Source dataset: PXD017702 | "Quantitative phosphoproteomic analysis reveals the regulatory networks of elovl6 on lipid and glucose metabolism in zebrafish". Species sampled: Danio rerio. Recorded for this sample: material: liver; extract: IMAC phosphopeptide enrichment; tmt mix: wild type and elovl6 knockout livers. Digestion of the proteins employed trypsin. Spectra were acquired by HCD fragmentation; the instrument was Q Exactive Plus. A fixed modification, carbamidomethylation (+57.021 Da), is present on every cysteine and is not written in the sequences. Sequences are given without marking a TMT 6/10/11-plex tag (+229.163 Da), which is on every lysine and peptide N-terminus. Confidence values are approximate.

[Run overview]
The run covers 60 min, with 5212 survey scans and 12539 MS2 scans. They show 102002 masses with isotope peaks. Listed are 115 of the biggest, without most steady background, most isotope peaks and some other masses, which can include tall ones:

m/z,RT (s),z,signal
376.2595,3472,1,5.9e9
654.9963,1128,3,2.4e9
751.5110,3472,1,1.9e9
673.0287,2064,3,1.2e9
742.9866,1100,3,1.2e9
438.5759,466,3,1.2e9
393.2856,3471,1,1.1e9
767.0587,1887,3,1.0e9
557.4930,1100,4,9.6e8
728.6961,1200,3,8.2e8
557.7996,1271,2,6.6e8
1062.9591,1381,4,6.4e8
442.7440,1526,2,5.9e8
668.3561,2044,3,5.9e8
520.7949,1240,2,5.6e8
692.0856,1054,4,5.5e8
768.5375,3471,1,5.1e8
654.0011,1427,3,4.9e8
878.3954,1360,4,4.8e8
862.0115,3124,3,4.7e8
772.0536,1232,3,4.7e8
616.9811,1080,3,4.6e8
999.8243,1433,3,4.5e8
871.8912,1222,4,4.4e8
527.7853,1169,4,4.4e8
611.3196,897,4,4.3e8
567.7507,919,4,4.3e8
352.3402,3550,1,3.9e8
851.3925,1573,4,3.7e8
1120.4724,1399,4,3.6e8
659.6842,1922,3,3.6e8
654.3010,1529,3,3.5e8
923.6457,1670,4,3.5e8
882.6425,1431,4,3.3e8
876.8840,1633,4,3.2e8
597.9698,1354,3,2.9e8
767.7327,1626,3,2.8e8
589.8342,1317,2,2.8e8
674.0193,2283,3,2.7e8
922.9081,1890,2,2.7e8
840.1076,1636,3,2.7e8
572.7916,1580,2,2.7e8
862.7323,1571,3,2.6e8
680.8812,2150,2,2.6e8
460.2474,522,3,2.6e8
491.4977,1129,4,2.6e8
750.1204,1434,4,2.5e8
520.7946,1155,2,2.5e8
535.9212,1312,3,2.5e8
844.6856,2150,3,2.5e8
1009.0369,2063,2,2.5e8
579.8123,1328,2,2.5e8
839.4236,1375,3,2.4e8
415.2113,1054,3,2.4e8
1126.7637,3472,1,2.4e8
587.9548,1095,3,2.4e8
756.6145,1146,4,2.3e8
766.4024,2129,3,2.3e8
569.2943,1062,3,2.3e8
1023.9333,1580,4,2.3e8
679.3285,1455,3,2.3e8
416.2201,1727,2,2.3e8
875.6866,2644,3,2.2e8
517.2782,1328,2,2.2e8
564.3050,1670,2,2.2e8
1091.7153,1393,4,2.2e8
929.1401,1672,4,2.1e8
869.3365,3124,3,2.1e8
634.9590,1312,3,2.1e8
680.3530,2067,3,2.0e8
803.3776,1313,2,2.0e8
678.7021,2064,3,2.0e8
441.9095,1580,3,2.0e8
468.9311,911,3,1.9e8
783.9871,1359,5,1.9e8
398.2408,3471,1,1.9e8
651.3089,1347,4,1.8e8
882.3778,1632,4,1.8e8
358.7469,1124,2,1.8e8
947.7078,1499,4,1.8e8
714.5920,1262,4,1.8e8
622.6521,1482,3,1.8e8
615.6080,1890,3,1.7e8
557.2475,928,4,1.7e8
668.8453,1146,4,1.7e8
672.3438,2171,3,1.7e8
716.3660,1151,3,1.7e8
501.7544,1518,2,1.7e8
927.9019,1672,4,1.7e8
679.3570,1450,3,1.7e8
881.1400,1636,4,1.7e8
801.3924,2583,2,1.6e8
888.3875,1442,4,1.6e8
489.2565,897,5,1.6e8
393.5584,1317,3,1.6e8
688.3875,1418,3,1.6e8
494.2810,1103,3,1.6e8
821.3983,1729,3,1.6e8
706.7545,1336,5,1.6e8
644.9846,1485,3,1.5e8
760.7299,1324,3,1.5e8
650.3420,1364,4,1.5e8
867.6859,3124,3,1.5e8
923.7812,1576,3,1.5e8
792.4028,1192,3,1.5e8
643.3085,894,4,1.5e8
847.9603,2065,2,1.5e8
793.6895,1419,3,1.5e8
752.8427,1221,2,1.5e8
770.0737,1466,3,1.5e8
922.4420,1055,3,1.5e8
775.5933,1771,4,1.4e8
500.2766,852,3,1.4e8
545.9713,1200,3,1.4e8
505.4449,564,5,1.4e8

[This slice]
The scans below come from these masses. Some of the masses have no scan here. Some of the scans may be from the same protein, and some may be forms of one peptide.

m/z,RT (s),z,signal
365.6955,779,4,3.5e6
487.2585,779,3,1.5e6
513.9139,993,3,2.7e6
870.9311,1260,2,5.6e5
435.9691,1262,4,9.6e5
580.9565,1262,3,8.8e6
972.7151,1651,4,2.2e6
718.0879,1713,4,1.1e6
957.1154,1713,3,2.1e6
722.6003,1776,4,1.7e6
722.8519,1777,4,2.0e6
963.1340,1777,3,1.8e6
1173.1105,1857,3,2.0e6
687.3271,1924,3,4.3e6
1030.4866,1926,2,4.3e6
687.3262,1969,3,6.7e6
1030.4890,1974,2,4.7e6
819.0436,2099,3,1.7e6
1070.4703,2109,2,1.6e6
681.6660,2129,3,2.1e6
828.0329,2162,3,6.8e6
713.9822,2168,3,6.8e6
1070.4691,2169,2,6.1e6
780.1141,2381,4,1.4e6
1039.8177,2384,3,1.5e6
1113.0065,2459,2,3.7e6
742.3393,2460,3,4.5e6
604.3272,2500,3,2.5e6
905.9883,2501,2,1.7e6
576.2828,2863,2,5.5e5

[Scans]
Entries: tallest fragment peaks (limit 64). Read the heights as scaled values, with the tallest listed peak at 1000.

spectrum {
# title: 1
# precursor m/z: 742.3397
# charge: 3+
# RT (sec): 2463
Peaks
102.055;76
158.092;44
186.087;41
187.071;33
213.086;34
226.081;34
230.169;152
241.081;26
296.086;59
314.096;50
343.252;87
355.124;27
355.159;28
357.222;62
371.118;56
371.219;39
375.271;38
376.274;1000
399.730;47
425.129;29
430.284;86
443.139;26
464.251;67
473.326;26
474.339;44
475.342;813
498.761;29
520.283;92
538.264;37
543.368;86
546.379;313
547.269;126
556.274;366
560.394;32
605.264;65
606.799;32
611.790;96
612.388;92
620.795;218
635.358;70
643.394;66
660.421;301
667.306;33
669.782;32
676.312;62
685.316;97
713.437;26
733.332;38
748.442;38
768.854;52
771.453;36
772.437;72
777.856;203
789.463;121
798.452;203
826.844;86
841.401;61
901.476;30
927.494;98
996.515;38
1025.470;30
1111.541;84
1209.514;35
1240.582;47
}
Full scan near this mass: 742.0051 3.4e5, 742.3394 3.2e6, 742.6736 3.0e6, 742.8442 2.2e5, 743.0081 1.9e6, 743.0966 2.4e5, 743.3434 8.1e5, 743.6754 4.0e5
Matched peaks: y1 = 376.274; y2 = 475.342; y3 = 546.379; y4 = 660.421; b6-H3PO4 = 798.452; whole tag = 230.169; y5 = 789.463; b7-H3PO4 = 927.494; b4-H3PO4 = 612.388; b1 = 343.252; b3 = 543.368; b2 = 430.284; imm(E) = 102.055; y5-NH3 = 772.437; y4-NH3 = 643.394; internal NA-CO = 158.092; internal NA = 186.087; y5-H2O = 771.453; b9-H3PO4 = 1209.514; internal EG = 187.071; y6-NH3 = 901.476; b7 = 1025.470
Likeliest peptide: LSLS(ph)EGES(ph)DEENAVK - 99%

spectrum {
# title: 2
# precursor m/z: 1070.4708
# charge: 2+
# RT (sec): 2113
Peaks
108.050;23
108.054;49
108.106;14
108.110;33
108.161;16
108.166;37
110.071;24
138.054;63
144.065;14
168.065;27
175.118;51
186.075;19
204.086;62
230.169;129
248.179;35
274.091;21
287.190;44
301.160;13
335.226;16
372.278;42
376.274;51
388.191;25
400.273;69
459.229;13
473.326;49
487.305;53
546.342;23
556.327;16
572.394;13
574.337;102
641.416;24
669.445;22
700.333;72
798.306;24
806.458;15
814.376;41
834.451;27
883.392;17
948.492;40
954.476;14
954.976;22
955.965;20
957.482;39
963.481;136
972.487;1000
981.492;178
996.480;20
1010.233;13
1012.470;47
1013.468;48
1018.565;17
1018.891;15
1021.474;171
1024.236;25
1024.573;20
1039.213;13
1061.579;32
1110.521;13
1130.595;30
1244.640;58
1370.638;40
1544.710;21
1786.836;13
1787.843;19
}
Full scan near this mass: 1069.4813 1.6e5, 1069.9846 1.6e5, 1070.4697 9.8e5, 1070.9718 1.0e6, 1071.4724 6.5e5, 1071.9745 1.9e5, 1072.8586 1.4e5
Matched peaks: p-H3PO4^2 = 1021.474; whole tag = 230.169; b4 = 574.337; y8-H3PO4 = 700.333; b2 = 400.273; b10-H3PO4 = 1244.640; b3 = 487.305; y1 = 175.118; b1 = 287.190; a2 = 372.278; y9-H3PO4 = 814.376; b7 = 948.492; b8 = 1061.579; b9-H3PO4 = 1130.595; b6 = 834.451; y4-H3PO4 = 388.191; y8 = 798.306; a4 = 546.342; b4-H2O = 556.327; a6 = 806.458; y5-H3PO4 = 459.229; y3-H3PO4 = 301.160
Likeliest peptide: GISSPYNLS(ph)NPGSASGS(ph)R - 80%; or GISSPYNLS(ph)NPGSAS(ph)GSR - 20%
The doubt is over which residue is modified.

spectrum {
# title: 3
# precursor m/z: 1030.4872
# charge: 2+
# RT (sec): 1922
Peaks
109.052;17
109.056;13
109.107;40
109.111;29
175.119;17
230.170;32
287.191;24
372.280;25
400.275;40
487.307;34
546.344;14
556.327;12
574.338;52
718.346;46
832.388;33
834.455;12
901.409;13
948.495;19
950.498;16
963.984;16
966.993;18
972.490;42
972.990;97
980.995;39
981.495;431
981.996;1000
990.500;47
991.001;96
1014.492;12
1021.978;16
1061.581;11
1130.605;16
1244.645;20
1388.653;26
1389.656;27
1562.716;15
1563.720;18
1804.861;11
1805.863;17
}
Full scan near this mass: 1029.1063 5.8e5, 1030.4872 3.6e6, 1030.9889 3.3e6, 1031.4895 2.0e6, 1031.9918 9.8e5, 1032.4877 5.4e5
Matched peaks: p-H3PO4^2 iso1 = 981.996; p-H3PO4^2 = 981.495; b4 = 574.338; y8 = 718.346; b2 = 400.275; b3 = 487.307; y9 = 832.388; whole tag = 230.170; y14-H3PO4 iso1 = 1389.656; y14-H3PO4 = 1388.653; a2 = 372.280; b1 = 287.191; b10-H3PO4 = 1244.645; b7 = 948.495; y16-H3PO4 iso1 = 1563.720; y1 = 175.119; p-NH3^2 = 1021.978; b9-H3PO4 = 1130.605; y16-H3PO4 = 1562.716; a4 = 546.344; y10-H3PO4 = 901.409; y11-H3PO4 = 1014.492; b6 = 834.455; b4-H2O = 556.327; b8 = 1061.581
Likeliest peptide: GISSPYNLS(ph)NPGSASGSR - 99%

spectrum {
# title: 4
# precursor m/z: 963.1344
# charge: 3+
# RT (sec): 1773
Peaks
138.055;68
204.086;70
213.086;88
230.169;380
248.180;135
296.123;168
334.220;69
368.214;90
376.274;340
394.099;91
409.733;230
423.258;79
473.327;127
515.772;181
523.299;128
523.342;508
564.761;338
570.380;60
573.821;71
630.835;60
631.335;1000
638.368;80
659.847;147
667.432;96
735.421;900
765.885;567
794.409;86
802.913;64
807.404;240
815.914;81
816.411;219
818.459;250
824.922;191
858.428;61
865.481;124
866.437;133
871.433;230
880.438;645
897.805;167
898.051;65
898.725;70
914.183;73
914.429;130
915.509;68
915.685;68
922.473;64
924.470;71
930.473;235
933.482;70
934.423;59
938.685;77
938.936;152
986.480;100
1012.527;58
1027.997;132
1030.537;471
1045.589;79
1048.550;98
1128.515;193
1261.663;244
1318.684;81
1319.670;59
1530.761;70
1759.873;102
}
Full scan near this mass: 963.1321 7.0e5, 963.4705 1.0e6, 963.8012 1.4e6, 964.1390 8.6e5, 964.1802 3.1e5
Matched peaks: b7^2 = 631.335; y4 = 735.421; b12^2 = 880.438; b10^2 = 765.885; y2 = 523.342; y7-H3PO4 = 1030.537; whole tag = 230.169; y1 = 376.274; y7^2 = 564.761; y5-H3PO4 = 818.459; b7 = 1261.663; b11-H2O^2 = 807.404; p-H3PO4^3 = 930.473; b12-H2O^2 = 871.433; y5-H3PO4^2 = 409.733; b11^2 = 816.411; y7 = 1128.515; y7-H3PO4^2 = 515.772; b8^2 = 659.847; b15-H3PO4^2 = 1027.997; b5^2 = 523.299; b12 = 1759.873; b14^2 = 986.480; internal PDT(ph) = 394.099; y4^2 = 368.214; internal PD = 213.086; b8 = 1318.684; y3 = 638.368; b5 = 1045.589; b3^2 = 423.258; b6^2 = 573.821; y6-H3PO4 = 933.482; b10 = 1530.761
Likeliest peptide: EKEAETDGPDTQPDT(ph)PDFK - 99%

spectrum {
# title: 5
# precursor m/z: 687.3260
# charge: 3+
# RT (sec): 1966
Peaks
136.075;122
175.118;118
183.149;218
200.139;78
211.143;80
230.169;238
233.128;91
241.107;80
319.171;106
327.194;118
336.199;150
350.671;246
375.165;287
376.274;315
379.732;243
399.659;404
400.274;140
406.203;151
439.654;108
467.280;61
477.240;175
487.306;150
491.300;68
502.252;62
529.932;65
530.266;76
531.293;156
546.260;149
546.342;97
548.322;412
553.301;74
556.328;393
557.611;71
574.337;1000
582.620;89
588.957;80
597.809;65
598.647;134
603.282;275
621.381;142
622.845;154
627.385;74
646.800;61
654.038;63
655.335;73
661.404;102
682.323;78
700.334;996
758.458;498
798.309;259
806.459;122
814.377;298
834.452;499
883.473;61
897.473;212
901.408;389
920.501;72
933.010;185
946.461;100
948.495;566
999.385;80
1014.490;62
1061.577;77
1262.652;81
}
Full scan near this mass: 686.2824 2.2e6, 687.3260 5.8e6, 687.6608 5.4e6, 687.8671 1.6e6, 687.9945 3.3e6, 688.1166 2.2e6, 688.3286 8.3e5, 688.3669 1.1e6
Same neutral mass as scan 3, at another charge. A modification may sit on another residue here, which would move the fragments between the two sites. Recurring here: scan 3's b2, b3, b4, b6, b7, b8 and y1.
Matched peaks: b4 = 574.337; y8-H3PO4 = 700.334; b7 = 948.495; b6 = 834.452; y8^2 = 399.659; b4-H2O = 556.328; y10-H3PO4 = 901.408; y9-H3PO4 = 814.377; internal PYN = 375.165; y7-H3PO4 = 603.282; y8 = 798.309; y8-H3PO4^2 = 350.671; whole tag = 230.169; y5 = 477.240; y4 = 406.203; b3 = 487.306; y6-H3PO4 = 546.260; b2 = 400.274; imm(Y) = 136.075; a6 = 806.459; y1 = 175.118; y3 = 319.171; a4 = 546.342; b10 = 1262.652; y10 = 999.385; b8 = 1061.577; a7 = 920.501; y11-H3PO4 = 1014.490
Likeliest peptide: GISSPYNLSNPGS(ph)ASGSR - 99%

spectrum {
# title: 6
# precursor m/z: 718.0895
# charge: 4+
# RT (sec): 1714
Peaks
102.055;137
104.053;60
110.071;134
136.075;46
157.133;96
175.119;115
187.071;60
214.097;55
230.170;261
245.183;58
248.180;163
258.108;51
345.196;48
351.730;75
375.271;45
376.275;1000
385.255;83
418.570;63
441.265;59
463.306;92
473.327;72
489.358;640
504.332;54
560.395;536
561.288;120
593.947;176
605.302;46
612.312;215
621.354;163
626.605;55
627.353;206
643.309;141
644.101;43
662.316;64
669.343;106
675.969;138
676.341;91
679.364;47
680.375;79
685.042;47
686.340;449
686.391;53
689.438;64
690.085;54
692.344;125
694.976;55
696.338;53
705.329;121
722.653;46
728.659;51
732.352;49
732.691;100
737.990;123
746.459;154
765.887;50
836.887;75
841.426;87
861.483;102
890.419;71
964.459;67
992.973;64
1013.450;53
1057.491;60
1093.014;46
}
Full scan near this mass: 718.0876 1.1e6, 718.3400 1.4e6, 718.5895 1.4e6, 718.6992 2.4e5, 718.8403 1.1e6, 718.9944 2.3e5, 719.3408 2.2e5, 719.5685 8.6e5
Matched peaks: y1 = 376.275; y2 = 489.358; y3 = 560.395; whole tag = 230.170; y5 = 746.459; imm(E) = 102.055; y6 = 861.483; b7-H3PO4^2 = 676.341; b2^2 = 351.730; b11-H3PO4^2 = 890.419; y4 = 689.438; y10^2 = 662.316; imm(M) = 104.053; y2^2 = 245.183; b11^3 = 626.605; b13-H3PO4^2 = 1013.450; internal GEA = 258.108; b1 = 345.196
Likeliest peptide: DKS(ph)REQS(ph)PSEDMDGEALK - 90%; or DKSREQS(ph)PS(ph)EDMDGEALK - 5%
The doubt is over which residue is modified.

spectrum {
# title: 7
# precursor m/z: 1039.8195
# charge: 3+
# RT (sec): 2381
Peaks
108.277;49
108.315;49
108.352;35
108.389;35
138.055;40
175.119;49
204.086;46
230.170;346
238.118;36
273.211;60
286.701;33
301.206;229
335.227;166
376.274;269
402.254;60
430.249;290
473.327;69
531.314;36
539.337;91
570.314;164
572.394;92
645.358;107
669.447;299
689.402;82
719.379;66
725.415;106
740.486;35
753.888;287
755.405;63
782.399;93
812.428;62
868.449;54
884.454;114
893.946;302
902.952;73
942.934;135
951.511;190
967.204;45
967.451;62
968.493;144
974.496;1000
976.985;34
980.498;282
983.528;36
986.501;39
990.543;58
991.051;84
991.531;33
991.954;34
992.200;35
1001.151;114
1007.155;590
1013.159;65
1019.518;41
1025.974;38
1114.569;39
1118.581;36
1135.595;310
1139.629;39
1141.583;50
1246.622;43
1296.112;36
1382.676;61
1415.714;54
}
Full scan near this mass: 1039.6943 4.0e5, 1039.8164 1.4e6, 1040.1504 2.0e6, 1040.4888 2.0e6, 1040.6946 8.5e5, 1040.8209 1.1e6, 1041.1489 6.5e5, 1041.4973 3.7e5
Matched peaks: p-H3PO4^3 = 1007.155; whole tag = 230.170; y7 = 1135.595; b2 = 430.249; b12-H3PO4^2 = 753.888; y1 = 376.274; b1 = 301.206; y5 = 951.511; b8^2 = 570.314; b16-H3PO4^2 = 942.934; b6 = 884.454; y3 = 725.415; b13-H3PO4^2 = 782.399; y2 = 539.337; b11^2 = 719.379; b5 = 755.405; a1 = 273.211; a2 = 402.254; y11-H3PO4 = 1415.714; b8 = 1139.629; b7 = 983.528
Likeliest peptide: AEPVEEVRPSNS(ph)GPGS(ph)PSPEWYK - 95%

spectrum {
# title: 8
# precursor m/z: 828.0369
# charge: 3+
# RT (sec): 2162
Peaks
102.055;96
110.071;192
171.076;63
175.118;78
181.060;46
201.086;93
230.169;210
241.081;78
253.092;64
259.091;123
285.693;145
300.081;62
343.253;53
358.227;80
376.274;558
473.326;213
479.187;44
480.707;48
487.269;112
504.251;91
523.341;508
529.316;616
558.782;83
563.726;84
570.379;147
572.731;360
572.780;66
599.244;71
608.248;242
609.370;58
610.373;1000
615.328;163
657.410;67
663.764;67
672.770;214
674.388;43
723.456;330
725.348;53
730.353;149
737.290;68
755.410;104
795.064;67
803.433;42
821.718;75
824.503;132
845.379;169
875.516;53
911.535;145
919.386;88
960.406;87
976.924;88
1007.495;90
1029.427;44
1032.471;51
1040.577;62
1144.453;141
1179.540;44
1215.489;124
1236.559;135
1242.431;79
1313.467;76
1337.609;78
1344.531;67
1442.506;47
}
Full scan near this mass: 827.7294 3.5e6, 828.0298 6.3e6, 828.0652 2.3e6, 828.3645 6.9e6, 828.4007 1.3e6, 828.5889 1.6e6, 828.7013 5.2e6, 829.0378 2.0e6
Matched peaks: y3 = 610.373; y1 = 376.274; y2 = 523.341; y4 = 723.456; whole tag = 230.169; b5 = 845.379; b3 = 615.328; b4 = 730.353; y6 = 911.535; b8-H3PO4 = 1144.453; y5 = 824.503; b9-H3PO4 = 1215.489; internal EE = 259.091; b2 = 487.269; imm(E) = 102.055; internal AE = 201.086; b6 = 960.406; b1 = 358.227; b8 = 1242.431; internal EE-H2O = 241.081; b9 = 1313.467; b10-H3PO4 = 1344.531; y7 = 1040.577; b10 = 1442.506; b7-H3PO4 = 1029.427
Likeliest peptide: QEQDDDS(ph)DAEESTLSFK - 99%

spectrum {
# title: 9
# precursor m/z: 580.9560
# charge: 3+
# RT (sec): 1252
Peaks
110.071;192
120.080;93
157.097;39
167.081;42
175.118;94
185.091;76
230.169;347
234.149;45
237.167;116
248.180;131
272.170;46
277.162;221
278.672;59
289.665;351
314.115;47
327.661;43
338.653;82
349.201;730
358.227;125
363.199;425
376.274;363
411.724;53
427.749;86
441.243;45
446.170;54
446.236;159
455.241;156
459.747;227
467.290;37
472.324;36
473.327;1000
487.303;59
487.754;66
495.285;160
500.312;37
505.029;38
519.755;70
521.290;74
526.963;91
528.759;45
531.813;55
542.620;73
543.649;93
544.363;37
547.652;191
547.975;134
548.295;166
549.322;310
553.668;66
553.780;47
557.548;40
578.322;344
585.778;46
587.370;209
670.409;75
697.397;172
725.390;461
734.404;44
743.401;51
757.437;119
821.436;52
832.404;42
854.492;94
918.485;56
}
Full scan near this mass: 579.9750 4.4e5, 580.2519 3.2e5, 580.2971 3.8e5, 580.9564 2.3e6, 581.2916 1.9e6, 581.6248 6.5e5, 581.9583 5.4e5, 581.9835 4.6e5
Matched peaks: y2 = 473.327; b4-H3PO4 = 725.390; b4-H3PO4^2 = 363.199; y1 = 376.274; b3-H3PO4^2 = 289.665; whole tag = 230.169; b3-H3PO4 = 578.322; y6^2 = 459.747; y3 = 587.370; imm(H) = 110.071; p-H3PO4^3 = 548.295; b2 = 495.285; b6-H3PO4^2 = 455.241; b1 = 358.227; y5-CH4SO = 757.437; y2^2 = 237.167; y6-CH4SO = 854.492; imm(F) = 120.080; y6-CH4SO^2 = 427.749; b3^2 = 338.653; internal PS = 185.091; y4-CH4SO = 670.409; y6 = 918.485; internal PSM(ox)N = 446.170; b5-H3PO4^2 = 411.724; y5 = 821.436; b8-H3PO4^2 = 585.778; b7-H3PO4^2 = 528.759; y4 = 734.404; internal PS-H2O = 167.081; internal PS-CO = 157.097; a2 = 467.290
Likeliest peptide: QHT(ph)FPSM(ox)NPK - 99%

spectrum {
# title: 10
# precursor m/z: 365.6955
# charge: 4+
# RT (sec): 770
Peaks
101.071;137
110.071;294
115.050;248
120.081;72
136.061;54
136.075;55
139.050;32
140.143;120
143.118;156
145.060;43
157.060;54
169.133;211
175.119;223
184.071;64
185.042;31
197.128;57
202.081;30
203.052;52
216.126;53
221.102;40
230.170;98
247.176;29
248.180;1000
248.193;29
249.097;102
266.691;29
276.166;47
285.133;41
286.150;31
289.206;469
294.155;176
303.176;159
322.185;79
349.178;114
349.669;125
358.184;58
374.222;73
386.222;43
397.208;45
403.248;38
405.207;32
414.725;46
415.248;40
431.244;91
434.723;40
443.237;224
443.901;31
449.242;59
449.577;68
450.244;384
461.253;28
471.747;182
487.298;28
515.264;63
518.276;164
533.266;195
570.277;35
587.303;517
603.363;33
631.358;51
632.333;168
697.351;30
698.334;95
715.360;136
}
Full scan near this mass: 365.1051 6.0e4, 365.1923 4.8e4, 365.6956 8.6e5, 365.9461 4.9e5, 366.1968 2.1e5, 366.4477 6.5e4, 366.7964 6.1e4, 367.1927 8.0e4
Matched peaks: y4 = 587.303; y3 = 450.244; imm(H) = 110.071; internal GG = 115.050; y7^2 = 443.237; y1 = 175.119; y8^2 = 471.747; y4^2 = 294.155; b4 = 518.276; y2 = 303.176; imm(Q) = 101.071; y5 = 715.360; y5-NH3^2 = 349.669; whole tag = 230.170; y5-NH3 = 698.334; b3 = 431.244; imm(F) = 120.081; internal SGG-H2O = 184.071; y9^2 = 515.264; y5^2 = 358.184; y6^2 = 414.725; internal GS = 145.060; internal HF = 285.133; y7-NH3^2 = 434.723; a3 = 403.248; y4-NH3 = 570.277; y2-NH3 = 286.150; internal SGG = 202.081
Likeliest peptide: GGSSGGLQHFQR - 99%

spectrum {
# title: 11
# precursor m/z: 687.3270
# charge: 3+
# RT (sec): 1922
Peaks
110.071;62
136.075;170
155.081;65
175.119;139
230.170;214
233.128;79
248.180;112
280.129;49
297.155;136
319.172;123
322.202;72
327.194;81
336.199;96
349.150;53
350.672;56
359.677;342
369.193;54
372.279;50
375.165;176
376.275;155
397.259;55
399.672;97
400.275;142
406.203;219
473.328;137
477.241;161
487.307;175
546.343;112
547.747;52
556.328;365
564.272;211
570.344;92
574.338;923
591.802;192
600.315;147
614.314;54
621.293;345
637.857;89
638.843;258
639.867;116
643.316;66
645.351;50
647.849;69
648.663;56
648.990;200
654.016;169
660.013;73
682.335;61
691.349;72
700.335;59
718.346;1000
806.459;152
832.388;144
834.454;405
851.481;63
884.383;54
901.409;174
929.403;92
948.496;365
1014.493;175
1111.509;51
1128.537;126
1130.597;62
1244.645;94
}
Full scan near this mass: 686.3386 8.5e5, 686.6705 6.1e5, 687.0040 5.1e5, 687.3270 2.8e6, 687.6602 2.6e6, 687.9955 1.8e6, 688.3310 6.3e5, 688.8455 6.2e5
The same neutral mass as scan 3, in a different charge state and at about the same time. Recurring here: scan 3's b2, b3, b4, b6, b7, y1, y8 and y9.
Matched peaks: y8 = 718.346; b4 = 574.338; b6 = 834.454; b4-H2O = 556.328; b7 = 948.496; y7 = 621.293; y8^2 = 359.677; y4 = 406.203; whole tag = 230.170; y6 = 564.272; internal PYN = 375.165; b3 = 487.307; y11-H3PO4 = 1014.493; y10-H3PO4 = 901.409; imm(Y) = 136.075; y5 = 477.241; a6 = 806.459; y9 = 832.388; b2 = 400.275; y1 = 175.119; y12-H3PO4 = 1128.537; y3 = 319.172; a4 = 546.343; b10-H3PO4 = 1244.645; internal PG = 155.081; b9-H3PO4 = 1130.597; y8-H2O = 700.335; y8-H2O^2 = 350.672; a2 = 372.279
Likeliest peptide: GISSPYNLS(ph)NPGSASGSR - 99%

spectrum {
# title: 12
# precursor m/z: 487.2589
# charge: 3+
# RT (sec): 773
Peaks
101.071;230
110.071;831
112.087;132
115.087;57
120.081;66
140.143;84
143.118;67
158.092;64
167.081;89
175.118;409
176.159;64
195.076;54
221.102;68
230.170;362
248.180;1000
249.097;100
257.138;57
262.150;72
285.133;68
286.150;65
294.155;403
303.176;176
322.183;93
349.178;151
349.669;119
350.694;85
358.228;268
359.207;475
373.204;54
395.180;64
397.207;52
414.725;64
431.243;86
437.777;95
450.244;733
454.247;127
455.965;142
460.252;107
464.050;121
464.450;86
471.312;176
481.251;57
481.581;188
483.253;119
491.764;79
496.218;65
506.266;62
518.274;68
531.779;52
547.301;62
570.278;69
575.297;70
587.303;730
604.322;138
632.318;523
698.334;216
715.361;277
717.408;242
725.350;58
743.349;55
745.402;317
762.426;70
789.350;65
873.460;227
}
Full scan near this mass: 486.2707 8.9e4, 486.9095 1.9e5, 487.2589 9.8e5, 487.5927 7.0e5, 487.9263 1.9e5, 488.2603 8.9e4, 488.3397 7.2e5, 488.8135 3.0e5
The same neutral mass as scan 10, at another charge and at about the same time. Recurring here: that scan's b4, y1, y2, y3, y4, y4^2, y5 and y6^2.
Matched peaks: imm(H) = 110.071; y3 = 450.244; y4 = 587.303; b6 = 632.318; y1 = 175.118; y4^2 = 294.155; whole tag = 230.170; b7 = 745.402; y5 = 715.361; a7 = 717.408; imm(Q) = 101.071; b8 = 873.460; y5-NH3 = 698.334; p-NH3^3 = 481.581; y2 = 303.176; a6 = 604.322; imm(R-NH3) = 112.087; y5-NH3^2 = 349.669; b3 = 431.243; b5 = 575.297; y4-NH3 = 570.278; b4 = 518.274; internal HF = 285.133; imm(F) = 120.081; y2-NH3 = 286.150; y1-NH3 = 158.092; y6^2 = 414.725; a5 = 547.301; p-H2O^3 = 481.251; internal HF-CO = 257.138
Likeliest peptide: GGSSGGLQHFQR - 99%

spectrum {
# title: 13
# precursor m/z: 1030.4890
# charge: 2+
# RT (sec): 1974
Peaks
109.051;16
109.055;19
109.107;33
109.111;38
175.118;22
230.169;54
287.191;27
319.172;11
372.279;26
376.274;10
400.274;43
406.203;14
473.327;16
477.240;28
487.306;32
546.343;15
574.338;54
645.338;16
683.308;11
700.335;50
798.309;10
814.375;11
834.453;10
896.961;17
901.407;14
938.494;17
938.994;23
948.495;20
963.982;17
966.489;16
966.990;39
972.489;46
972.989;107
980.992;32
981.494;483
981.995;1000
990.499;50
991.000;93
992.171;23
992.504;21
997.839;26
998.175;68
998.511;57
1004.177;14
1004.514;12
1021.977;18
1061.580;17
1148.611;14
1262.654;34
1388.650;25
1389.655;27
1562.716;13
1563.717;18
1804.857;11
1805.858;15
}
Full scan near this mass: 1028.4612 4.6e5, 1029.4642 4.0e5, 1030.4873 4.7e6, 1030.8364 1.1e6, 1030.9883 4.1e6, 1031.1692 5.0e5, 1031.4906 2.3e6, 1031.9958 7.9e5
The same precursor as scan 3. A modification may sit on another residue here, which would move the fragments between the two sites. Recurring here: scan 3's b1, b2, b3, b4, b6, b7, b8 and y1.
Matched peaks: p-H3PO4^2 iso1 = 981.995; p-H3PO4^2 = 981.494; b4 = 574.338; whole tag = 230.169; y8-H3PO4 = 700.335; b2 = 400.274; b10 = 1262.654; b3 = 487.306; y5 = 477.240; y14-H3PO4 iso1 = 1389.655; b1 = 287.191; a2 = 372.279; y14-H3PO4 = 1388.650; y1 = 175.118; b7 = 948.495; p-NH3^2 = 1021.977; y16-H3PO4 iso1 = 1563.717; b8 = 1061.580; a4 = 546.343; y10-H3PO4 = 901.407; y4 = 406.203; b9 = 1148.611; y16-H3PO4 = 1562.716; y9-H3PO4 = 814.375; y3 = 319.172; b6 = 834.453; y8 = 798.309
Likeliest peptide: GISSPYNLSNPGS(ph)ASGSR - 99%

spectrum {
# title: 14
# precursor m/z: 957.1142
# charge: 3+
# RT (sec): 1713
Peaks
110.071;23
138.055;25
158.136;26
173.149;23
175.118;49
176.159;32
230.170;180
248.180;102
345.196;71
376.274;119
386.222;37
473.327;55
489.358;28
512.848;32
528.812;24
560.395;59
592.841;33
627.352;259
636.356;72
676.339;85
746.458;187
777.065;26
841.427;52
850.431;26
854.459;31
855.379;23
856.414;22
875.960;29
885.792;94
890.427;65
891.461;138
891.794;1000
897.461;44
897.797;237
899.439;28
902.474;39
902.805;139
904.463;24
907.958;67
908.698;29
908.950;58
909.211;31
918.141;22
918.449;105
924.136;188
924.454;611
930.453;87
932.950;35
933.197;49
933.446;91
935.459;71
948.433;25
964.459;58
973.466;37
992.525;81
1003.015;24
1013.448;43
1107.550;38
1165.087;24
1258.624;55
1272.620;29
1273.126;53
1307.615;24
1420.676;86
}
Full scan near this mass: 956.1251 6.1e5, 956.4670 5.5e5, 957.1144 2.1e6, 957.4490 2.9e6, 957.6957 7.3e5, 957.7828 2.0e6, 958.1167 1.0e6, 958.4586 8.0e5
The same neutral mass as scan 6, in a different charge state and at about the same time. Shared peaks include that scan's b1, y1, y2, y3 and y5.
Matched peaks: p-H3PO4^3 = 924.454; y5 = 746.458; whole tag = 230.170; y1 = 376.274; y11 = 1420.676; b7-H3PO4^2 = 676.339; y7 = 992.525; b1 = 345.196; y3 = 560.395; b13-H3PO4^2 = 1013.448; y8 = 1107.550; b6-H3PO4^2 = 592.841; y2 = 489.358; b5-H3PO4^2 = 528.812
Likeliest peptide: DKS(ph)REQS(ph)PSEDMDGEALK - 95%

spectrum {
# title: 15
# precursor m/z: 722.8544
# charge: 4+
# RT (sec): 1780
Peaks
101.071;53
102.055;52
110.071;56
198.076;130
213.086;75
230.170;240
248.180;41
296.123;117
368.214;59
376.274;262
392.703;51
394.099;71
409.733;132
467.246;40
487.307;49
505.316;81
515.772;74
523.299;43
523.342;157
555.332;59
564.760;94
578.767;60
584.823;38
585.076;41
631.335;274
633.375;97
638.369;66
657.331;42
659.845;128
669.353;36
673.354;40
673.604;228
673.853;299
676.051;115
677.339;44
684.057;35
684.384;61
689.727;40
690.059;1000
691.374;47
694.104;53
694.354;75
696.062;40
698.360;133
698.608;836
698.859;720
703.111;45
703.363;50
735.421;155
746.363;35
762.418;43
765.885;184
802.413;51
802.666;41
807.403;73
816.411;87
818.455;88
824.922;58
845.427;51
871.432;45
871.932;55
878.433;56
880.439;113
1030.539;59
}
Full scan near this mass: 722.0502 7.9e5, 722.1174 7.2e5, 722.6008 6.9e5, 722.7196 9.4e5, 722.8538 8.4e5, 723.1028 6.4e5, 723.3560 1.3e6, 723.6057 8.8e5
Matched peaks: b7^2 = 631.335; y1 = 376.274; whole tag = 230.170; b10^2 = 765.885; y2 = 523.342; y4 = 735.421; y5-H3PO4^2 = 409.733; b8^2 = 659.845; b12^2 = 880.439; y7^2 = 564.760; y5-H3PO4 = 818.455; b11^2 = 816.411; y7-H3PO4^2 = 515.772; b11-H2O^2 = 807.403; internal PDT(ph) = 394.099; y3 = 638.369; y7-H3PO4 = 1030.539; y4^2 = 368.214; b12-NH3^2 = 871.932; imm(Q) = 101.071; imm(E) = 102.055; b12-H2O^2 = 871.432; b5^2 = 523.299; y6-H3PO4^2 = 467.246
Likeliest peptide: EKEAETDGPDTQPDT(ph)PDFK with an M+1 precursor - 98%

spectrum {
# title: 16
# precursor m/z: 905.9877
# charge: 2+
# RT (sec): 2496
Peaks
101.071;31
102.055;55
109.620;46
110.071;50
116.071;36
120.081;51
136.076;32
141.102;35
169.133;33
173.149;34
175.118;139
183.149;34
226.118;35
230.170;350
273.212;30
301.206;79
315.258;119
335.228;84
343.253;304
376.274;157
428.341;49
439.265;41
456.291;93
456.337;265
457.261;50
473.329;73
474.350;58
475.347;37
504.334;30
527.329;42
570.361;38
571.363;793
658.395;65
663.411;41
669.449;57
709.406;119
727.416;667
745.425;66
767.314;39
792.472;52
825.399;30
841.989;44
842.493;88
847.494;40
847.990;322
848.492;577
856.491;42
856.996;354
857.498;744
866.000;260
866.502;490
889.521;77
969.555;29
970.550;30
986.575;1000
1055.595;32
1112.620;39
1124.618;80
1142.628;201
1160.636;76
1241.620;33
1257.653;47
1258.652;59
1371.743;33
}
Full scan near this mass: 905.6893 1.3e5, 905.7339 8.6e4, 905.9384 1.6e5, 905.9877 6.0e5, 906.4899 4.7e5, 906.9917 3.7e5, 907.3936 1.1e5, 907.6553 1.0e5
Matched peaks: y10 = 986.575; b3 = 571.363; b5-H3PO4 = 727.416; p-H3PO4^2 = 856.996; whole tag = 230.170; b1 = 343.253; b2 = 456.337; y12-H3PO4 = 1142.628; y1 = 175.118; a1 = 315.258; y4 = 456.291; y9 = 889.521; y13-H3PO4 iso1 = 1258.652; y8 = 792.472; a2 = 428.341; y13-H3PO4 = 1257.653; y5 = 527.329; y4-NH3 = 439.265; y11-H2O = 1055.595; b5 = 825.399; y10-NH3 iso1 = 970.550; y10-NH3 = 969.555
Likeliest peptide: LLN(deam)S(ph)SPPPPAAPLAR - 90%

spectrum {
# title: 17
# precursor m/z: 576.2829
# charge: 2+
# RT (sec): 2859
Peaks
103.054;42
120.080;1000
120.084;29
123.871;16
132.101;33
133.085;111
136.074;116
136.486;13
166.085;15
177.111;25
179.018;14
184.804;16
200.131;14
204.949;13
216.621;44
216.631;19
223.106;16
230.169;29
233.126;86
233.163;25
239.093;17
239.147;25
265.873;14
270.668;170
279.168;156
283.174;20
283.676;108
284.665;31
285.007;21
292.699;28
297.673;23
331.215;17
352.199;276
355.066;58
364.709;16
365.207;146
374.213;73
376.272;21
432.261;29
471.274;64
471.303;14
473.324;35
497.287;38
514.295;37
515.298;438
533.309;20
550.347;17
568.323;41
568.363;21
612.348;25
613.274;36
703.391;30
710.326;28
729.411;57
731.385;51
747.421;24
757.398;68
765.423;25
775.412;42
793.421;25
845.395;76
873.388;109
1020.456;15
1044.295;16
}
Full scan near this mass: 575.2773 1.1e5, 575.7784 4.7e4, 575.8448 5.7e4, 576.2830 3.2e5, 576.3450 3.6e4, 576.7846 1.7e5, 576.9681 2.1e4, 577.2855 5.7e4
Matched peaks: imm(F) = 120.080; b3-H3PO4 = 515.298; y2 = 279.168; imm(Y) = 136.074; b5 = 873.388; a5 = 845.395; b5-H3PO4 = 775.412; b3 = 613.274; y1 = 132.101; b2 = 432.261; whole tag = 230.169; b4 = 710.326; b4-H3PO4 = 612.348; b1 = 331.215; b6 = 1020.456
Likeliest peptide: TTT(ph)PYFL - 98%

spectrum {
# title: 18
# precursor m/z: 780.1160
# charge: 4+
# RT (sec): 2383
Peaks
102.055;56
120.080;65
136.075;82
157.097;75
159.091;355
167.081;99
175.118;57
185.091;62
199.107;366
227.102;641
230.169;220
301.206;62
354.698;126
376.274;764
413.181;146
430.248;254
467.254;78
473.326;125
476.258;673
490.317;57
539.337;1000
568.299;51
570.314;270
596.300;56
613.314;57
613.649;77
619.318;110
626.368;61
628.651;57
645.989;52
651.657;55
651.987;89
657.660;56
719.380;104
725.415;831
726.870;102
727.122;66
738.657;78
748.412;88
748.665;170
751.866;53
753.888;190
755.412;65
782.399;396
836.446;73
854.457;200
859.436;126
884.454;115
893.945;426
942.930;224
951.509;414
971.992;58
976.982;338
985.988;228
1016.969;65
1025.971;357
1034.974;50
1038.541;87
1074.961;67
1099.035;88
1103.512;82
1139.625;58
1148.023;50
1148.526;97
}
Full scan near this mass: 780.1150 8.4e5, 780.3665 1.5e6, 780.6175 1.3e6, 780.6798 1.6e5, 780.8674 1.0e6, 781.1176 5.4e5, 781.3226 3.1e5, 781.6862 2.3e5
The same neutral mass as scan 7, in a different charge state and at about the same time. Shared peaks include that scan's b6, b8, b8^2, b11^2, y1, y2, y3 and y5.
Matched peaks: y2 = 539.337; y3 = 725.415; y1 = 376.274; y5^2 = 476.258; internal EP = 227.102; y5 = 951.509; b13-H3PO4^2 = 782.399; internal EP-CO = 199.107; imm(W) = 159.091; b8^2 = 570.314; b2 = 430.248; b16-H3PO4^2 = 942.930; whole tag = 230.169; y4 = 854.457; b12-H3PO4^2 = 753.888; internal PEW = 413.181; b15-H3PO4^2 = 859.436; y3-NH3^2 = 354.698; b6 = 884.454; b11^2 = 719.380; internal PS-H2O = 167.081; b20-H3PO4^2 iso1 = 1148.526; y6 = 1038.541; imm(Y) = 136.075; y5-H2O^2 = 467.254; internal PS-CO = 157.097; y4-H2O = 836.446; b18-H2O^2 = 1074.961; b5 = 755.412; internal PS = 185.091; b1 = 301.206; b4 = 626.368; b8 = 1139.625; imm(E) = 102.055; y7^2 = 568.299; b20-H3PO4^2 = 1148.023; b18-H3PO4^2 = 1034.974
Likeliest peptide: AEPVEEVRPSNS(ph)GPGS(ph)PSPEWYK - 80%; or AEPVEEVRPS(ph)NSGPGS(ph)PSPEWYK - 15%
The doubt is over which residue is modified.

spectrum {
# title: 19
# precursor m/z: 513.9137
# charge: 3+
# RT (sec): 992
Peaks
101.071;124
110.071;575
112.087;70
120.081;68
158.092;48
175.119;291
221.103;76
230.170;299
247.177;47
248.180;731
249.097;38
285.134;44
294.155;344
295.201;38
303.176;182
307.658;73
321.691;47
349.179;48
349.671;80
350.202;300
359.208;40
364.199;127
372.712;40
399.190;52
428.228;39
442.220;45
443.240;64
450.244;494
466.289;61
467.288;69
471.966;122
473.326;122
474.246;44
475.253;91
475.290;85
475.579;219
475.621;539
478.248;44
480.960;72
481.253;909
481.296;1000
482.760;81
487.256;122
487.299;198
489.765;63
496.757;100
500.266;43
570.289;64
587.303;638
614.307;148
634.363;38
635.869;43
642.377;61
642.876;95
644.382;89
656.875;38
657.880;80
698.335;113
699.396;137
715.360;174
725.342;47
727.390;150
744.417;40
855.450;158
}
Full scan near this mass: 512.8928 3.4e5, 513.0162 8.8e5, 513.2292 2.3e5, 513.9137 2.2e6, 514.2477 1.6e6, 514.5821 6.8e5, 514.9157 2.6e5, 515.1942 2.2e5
Against scan 12, the neutral mass is about 79.96 Da heavier. Shared peaks include that scan's y1, y2, y3, y4, y4^2 and y5.
Matched peaks: p-H3PO4^3 = 481.253; y4 = 587.303; imm(H) = 110.071; y3 = 450.244; y4^2 = 294.155; whole tag = 230.170; y1 = 175.119; y2 = 303.176; y5 = 715.360; b8-H3PO4 = 855.450; b7-H3PO4 = 727.390; b6-H3PO4 = 614.307; imm(Q) = 101.071; y5-NH3 = 698.335; b9-H3PO4^2 = 496.757; y5-NH3^2 = 349.671; imm(R-NH3) = 112.087; imm(F) = 120.081; y7^2 = 443.240; y1-NH3 = 158.092; internal HF = 285.134; b4-H3PO4 = 500.266
Likeliest peptide: GGSS(ph)GGLQHFQR - 55%; or GGS(ph)SGGLQHFQR - 45%
The doubt is over which residue is modified.

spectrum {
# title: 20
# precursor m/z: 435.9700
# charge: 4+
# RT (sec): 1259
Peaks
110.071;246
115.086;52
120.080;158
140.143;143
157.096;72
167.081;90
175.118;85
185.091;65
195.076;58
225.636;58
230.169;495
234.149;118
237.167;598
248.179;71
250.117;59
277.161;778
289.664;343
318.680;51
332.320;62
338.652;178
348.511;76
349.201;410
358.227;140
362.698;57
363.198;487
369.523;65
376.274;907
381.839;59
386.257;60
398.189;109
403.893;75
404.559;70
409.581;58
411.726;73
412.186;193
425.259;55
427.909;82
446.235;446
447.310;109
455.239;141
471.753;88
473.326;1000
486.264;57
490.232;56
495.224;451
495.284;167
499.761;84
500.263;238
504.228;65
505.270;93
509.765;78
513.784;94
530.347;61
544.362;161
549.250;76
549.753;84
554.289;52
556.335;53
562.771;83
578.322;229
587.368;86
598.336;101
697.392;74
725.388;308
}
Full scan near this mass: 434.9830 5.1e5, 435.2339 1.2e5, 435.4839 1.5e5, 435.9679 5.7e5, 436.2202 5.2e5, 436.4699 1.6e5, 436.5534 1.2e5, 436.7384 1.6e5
The same neutral mass as scan 9, at another charge and at about the same time. Recurring here: that scan's b1, b2, b3^2, y1, y2, y2^2 and y3.
Matched peaks: y2 = 473.326; y1 = 376.274; y2^2 = 237.167; whole tag = 230.169; b4-H3PO4^2 = 363.198; b6-H2O^2 = 495.224; b3-H3PO4^2 = 289.664; b4-H3PO4 = 725.388; imm(H) = 110.071; b3-H3PO4 = 578.322; b4^2 = 412.186; b3^2 = 338.652; b2 = 495.284; imm(F) = 120.080; b6-H3PO4^2 = 455.239; b1 = 358.227; internal PS-H2O = 167.081; y3 = 587.368; b5-H3PO4^2 = 411.726; internal PS-CO = 157.096; b6^2 = 504.228; internal PS = 185.091
Likeliest peptide: QHT(ph)FPSM(ox)NPK - 99%

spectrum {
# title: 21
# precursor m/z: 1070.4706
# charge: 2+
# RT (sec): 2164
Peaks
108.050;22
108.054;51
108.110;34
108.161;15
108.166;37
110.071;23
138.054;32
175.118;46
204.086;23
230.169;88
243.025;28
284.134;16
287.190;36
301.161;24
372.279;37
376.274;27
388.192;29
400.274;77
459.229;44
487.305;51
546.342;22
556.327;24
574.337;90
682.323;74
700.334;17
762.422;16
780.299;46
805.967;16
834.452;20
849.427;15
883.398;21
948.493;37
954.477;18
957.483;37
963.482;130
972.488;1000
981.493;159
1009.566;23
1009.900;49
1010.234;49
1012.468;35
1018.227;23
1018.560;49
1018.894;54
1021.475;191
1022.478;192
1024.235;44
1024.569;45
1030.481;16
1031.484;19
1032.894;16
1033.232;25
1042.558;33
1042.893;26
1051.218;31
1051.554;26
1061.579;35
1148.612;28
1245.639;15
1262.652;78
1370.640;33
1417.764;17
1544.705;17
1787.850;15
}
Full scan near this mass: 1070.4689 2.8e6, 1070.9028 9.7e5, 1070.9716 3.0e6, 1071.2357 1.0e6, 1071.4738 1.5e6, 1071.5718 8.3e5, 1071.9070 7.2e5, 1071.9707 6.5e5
Against scan 13, this peptide measures about 79.96 Da heavier. The peaks in common include scan 13's b3, b4, b6, b7, b8, b9, b10 and y1.
Matched peaks: p-H3PO4^2 = 1021.475; b4 = 574.337; whole tag = 230.169; b10 = 1262.652; b2 = 400.274; b3 = 487.305; y1 = 175.118; y8-H3PO4 = 780.299; y5-H3PO4 = 459.229; a2 = 372.279; b7 = 948.493; b1 = 287.190; b8 = 1061.579; y4-H3PO4 = 388.192; b9 = 1148.612; b4-H2O = 556.327; y3-H3PO4 = 301.161; a4 = 546.342; b6 = 834.452
Likeliest peptide: GISSPYNLSNPGS(ph)ASGS(ph)R - 80%; or GISSPYNLSNPGS(ph)AS(ph)GSR - 20%
The doubt is over which residue is modified.

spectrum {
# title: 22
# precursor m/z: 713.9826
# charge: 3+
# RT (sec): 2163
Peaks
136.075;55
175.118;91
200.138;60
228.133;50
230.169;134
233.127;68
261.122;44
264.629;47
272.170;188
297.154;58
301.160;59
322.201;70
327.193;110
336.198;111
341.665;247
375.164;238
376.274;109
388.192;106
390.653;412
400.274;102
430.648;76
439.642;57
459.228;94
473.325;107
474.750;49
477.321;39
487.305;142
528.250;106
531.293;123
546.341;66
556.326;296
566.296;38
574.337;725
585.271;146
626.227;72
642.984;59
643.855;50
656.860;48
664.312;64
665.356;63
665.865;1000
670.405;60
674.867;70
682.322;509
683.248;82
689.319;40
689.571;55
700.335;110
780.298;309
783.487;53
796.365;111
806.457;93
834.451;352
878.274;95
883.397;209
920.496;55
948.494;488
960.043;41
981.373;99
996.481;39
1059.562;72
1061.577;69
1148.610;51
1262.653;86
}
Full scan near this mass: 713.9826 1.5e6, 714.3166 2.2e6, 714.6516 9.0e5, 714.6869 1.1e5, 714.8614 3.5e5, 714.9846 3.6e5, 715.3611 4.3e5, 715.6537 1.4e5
Relative to scan 13, the neutral mass is about 79.96 Da heavier. Recurring here: that scan's b3, b4, b6, b7, b8, b9, b10 and y1. Shifted by that mass: scan 13's y8 to 878.274.
Matched peaks: b4 = 574.337; b7 = 948.494; y8-H3PO4^2 = 390.653; b6 = 834.451; y8-H3PO4 = 780.298; b4-H2O = 556.326; internal PYN = 375.164; b3 = 487.305; whole tag = 230.169; y4-H3PO4 = 388.192; b2 = 400.274; y10-H3PO4 = 981.373; y8 = 878.274; y5-H3PO4 = 459.228; a6 = 806.457; y1 = 175.118; b10 = 1262.653; y7-H3PO4 = 683.248; y6-H3PO4 = 626.227; b8 = 1061.577; internal PY-CO = 233.127; a4 = 546.341; internal NL-CO = 200.138; y3-H3PO4 = 301.160; y8^2 = 439.642; imm(Y) = 136.075; a7 = 920.496; b9 = 1148.610; internal NL = 228.133; internal PY = 261.122; internal PYNLSN = 689.319
Likeliest peptide: GISSPYNLSNPGS(ph)ASGS(ph)R - 80%; or GISSPYNLSNPGS(ph)AS(ph)GSR - 20%
The doubt is over which residue is modified.

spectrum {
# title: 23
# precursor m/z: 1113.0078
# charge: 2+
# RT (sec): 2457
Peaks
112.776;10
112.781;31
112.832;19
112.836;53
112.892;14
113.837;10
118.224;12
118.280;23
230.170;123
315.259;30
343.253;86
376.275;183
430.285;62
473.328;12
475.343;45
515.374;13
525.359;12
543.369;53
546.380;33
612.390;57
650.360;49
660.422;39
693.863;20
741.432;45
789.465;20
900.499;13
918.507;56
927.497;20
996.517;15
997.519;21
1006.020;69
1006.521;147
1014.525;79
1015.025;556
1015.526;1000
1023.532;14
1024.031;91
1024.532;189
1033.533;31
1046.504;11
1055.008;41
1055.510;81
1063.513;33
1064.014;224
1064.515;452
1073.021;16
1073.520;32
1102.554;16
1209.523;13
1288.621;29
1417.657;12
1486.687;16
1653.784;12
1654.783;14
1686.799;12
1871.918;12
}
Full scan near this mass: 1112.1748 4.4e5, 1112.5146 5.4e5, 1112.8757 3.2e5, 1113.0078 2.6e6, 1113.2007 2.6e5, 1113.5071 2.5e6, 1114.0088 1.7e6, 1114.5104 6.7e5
The same neutral mass as scan 1, in a different charge state and at about the same time. Recurring here: scan 1's b1, b2, b3, y1, y2, y3, y4 and y5.
Matched peaks: y7-H2O = 1015.526; p-H3PO4^2 iso1 = 1064.515; p-H3PO4^2 = 1064.014; y1 = 376.275; whole tag = 230.170; b1 = 343.253; b2 = 430.285; b4-H3PO4 = 612.390; y6 = 918.507; b3 = 543.369; b5-H3PO4 = 741.432; y2 = 475.343; y4 = 660.422; y3 = 546.380; y7 = 1033.533; a1 = 315.259; y10-H3PO4 = 1288.621; b7-H3PO4 = 927.497; y5 = 789.465; y8-H3PO4 = 1102.554; y6-H2O = 900.499; a3 = 515.374; b9-H3PO4 = 1209.523; b3-H2O = 525.359; y11-H3PO4 = 1417.657
Likeliest peptide: LSLS(ph)EGES(ph)DEENAVK - 99%

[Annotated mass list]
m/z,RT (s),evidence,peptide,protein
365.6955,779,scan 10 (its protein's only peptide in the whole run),GGSSGGLQHFQR,purb (rests on one peptide)
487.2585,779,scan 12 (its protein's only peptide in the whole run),GGSSGGLQHFQR,purb (rests on one peptide)
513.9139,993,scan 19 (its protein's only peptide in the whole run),GGSS(ph)GGLQHFQR (site uncertain),purb (rests on one peptide)
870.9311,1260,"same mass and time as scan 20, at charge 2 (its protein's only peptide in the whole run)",QHT(ph)FPSM(ox)NPK,fcho2 (rests on one peptide)
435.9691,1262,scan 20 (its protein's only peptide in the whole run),QHT(ph)FPSM(ox)NPK,fcho2 (rests on one peptide)
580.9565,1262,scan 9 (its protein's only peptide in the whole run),QHT(ph)FPSM(ox)NPK,fcho2 (rests on one peptide)
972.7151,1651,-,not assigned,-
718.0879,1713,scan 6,DKS(ph)REQS(ph)PSEDMDGEALK (site uncertain),atrx
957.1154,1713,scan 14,DKS(ph)REQS(ph)PSEDMDGEALK,atrx
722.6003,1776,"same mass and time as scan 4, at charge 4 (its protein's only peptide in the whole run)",EKEAETDGPDTQPDT(ph)PDFK,cxxc1a (rests on one peptide)
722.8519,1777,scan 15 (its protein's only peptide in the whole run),EKEAETDGPDTQPDT(ph)PDFK with an M+1 precursor,cxxc1a (rests on one peptide)
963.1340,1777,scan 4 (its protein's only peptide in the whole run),EKEAETDGPDTQPDT(ph)PDFK,cxxc1a (rests on one peptide)
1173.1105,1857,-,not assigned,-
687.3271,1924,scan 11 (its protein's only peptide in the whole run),GISSPYNLS(ph)NPGSASGSR,dspb (rests on one peptide)
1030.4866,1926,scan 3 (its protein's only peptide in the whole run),GISSPYNLS(ph)NPGSASGSR,dspb (rests on one peptide)
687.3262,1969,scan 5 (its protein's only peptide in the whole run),GISSPYNLSNPGS(ph)ASGSR,dspb (rests on one peptide)
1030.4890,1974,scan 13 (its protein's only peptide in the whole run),GISSPYNLSNPGS(ph)ASGSR,dspb (rests on one peptide)
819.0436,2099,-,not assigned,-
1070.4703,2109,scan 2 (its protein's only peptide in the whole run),GISSPYNLS(ph)NPGSASGS(ph)R (site uncertain),dspb (rests on one peptide)
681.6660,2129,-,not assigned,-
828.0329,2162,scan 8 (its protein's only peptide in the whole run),QEQDDDS(ph)DAEESTLSFK,mlxip (rests on one peptide)
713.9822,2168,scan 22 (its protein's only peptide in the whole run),GISSPYNLSNPGS(ph)ASGS(ph)R (site uncertain),dspb (rests on one peptide)
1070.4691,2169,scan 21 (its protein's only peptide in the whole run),GISSPYNLSNPGS(ph)ASGS(ph)R (site uncertain),dspb (rests on one peptide)
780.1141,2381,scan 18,AEPVEEVRPSNS(ph)GPGS(ph)PSPEWYK (site uncertain),atrx
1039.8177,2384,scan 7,AEPVEEVRPSNS(ph)GPGS(ph)PSPEWYK,atrx
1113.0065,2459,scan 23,LSLS(ph)EGES(ph)DEENAVK,atrx
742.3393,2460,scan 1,LSLS(ph)EGES(ph)DEENAVK,atrx
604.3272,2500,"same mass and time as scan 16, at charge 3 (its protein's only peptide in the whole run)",LLN(deam)S(ph)SPPPPAAPLAR,fcho2 (rests on one peptide)
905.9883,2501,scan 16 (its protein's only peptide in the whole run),LLN(deam)S(ph)SPPPPAAPLAR,fcho2 (rests on one peptide)
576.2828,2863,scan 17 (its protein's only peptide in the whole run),TTT(ph)PYFL,ppp6c (rests on one peptide)

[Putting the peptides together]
- Scans 1, 6, 7, 14, 18 and 23: 3 peptides of DNA helicase (atrx, A0A8M9QKH6). These scans cover residues 597-614, 949-963 and 1566-1588 of its 2053 residues.
- Scans 9, 16 and 20: 2 peptides of F-BAR domain only protein 2 isoform X1 (fcho2, A0AC58JJ61). These scans cover residues 454-463 and 753-767 of its 1092 residues.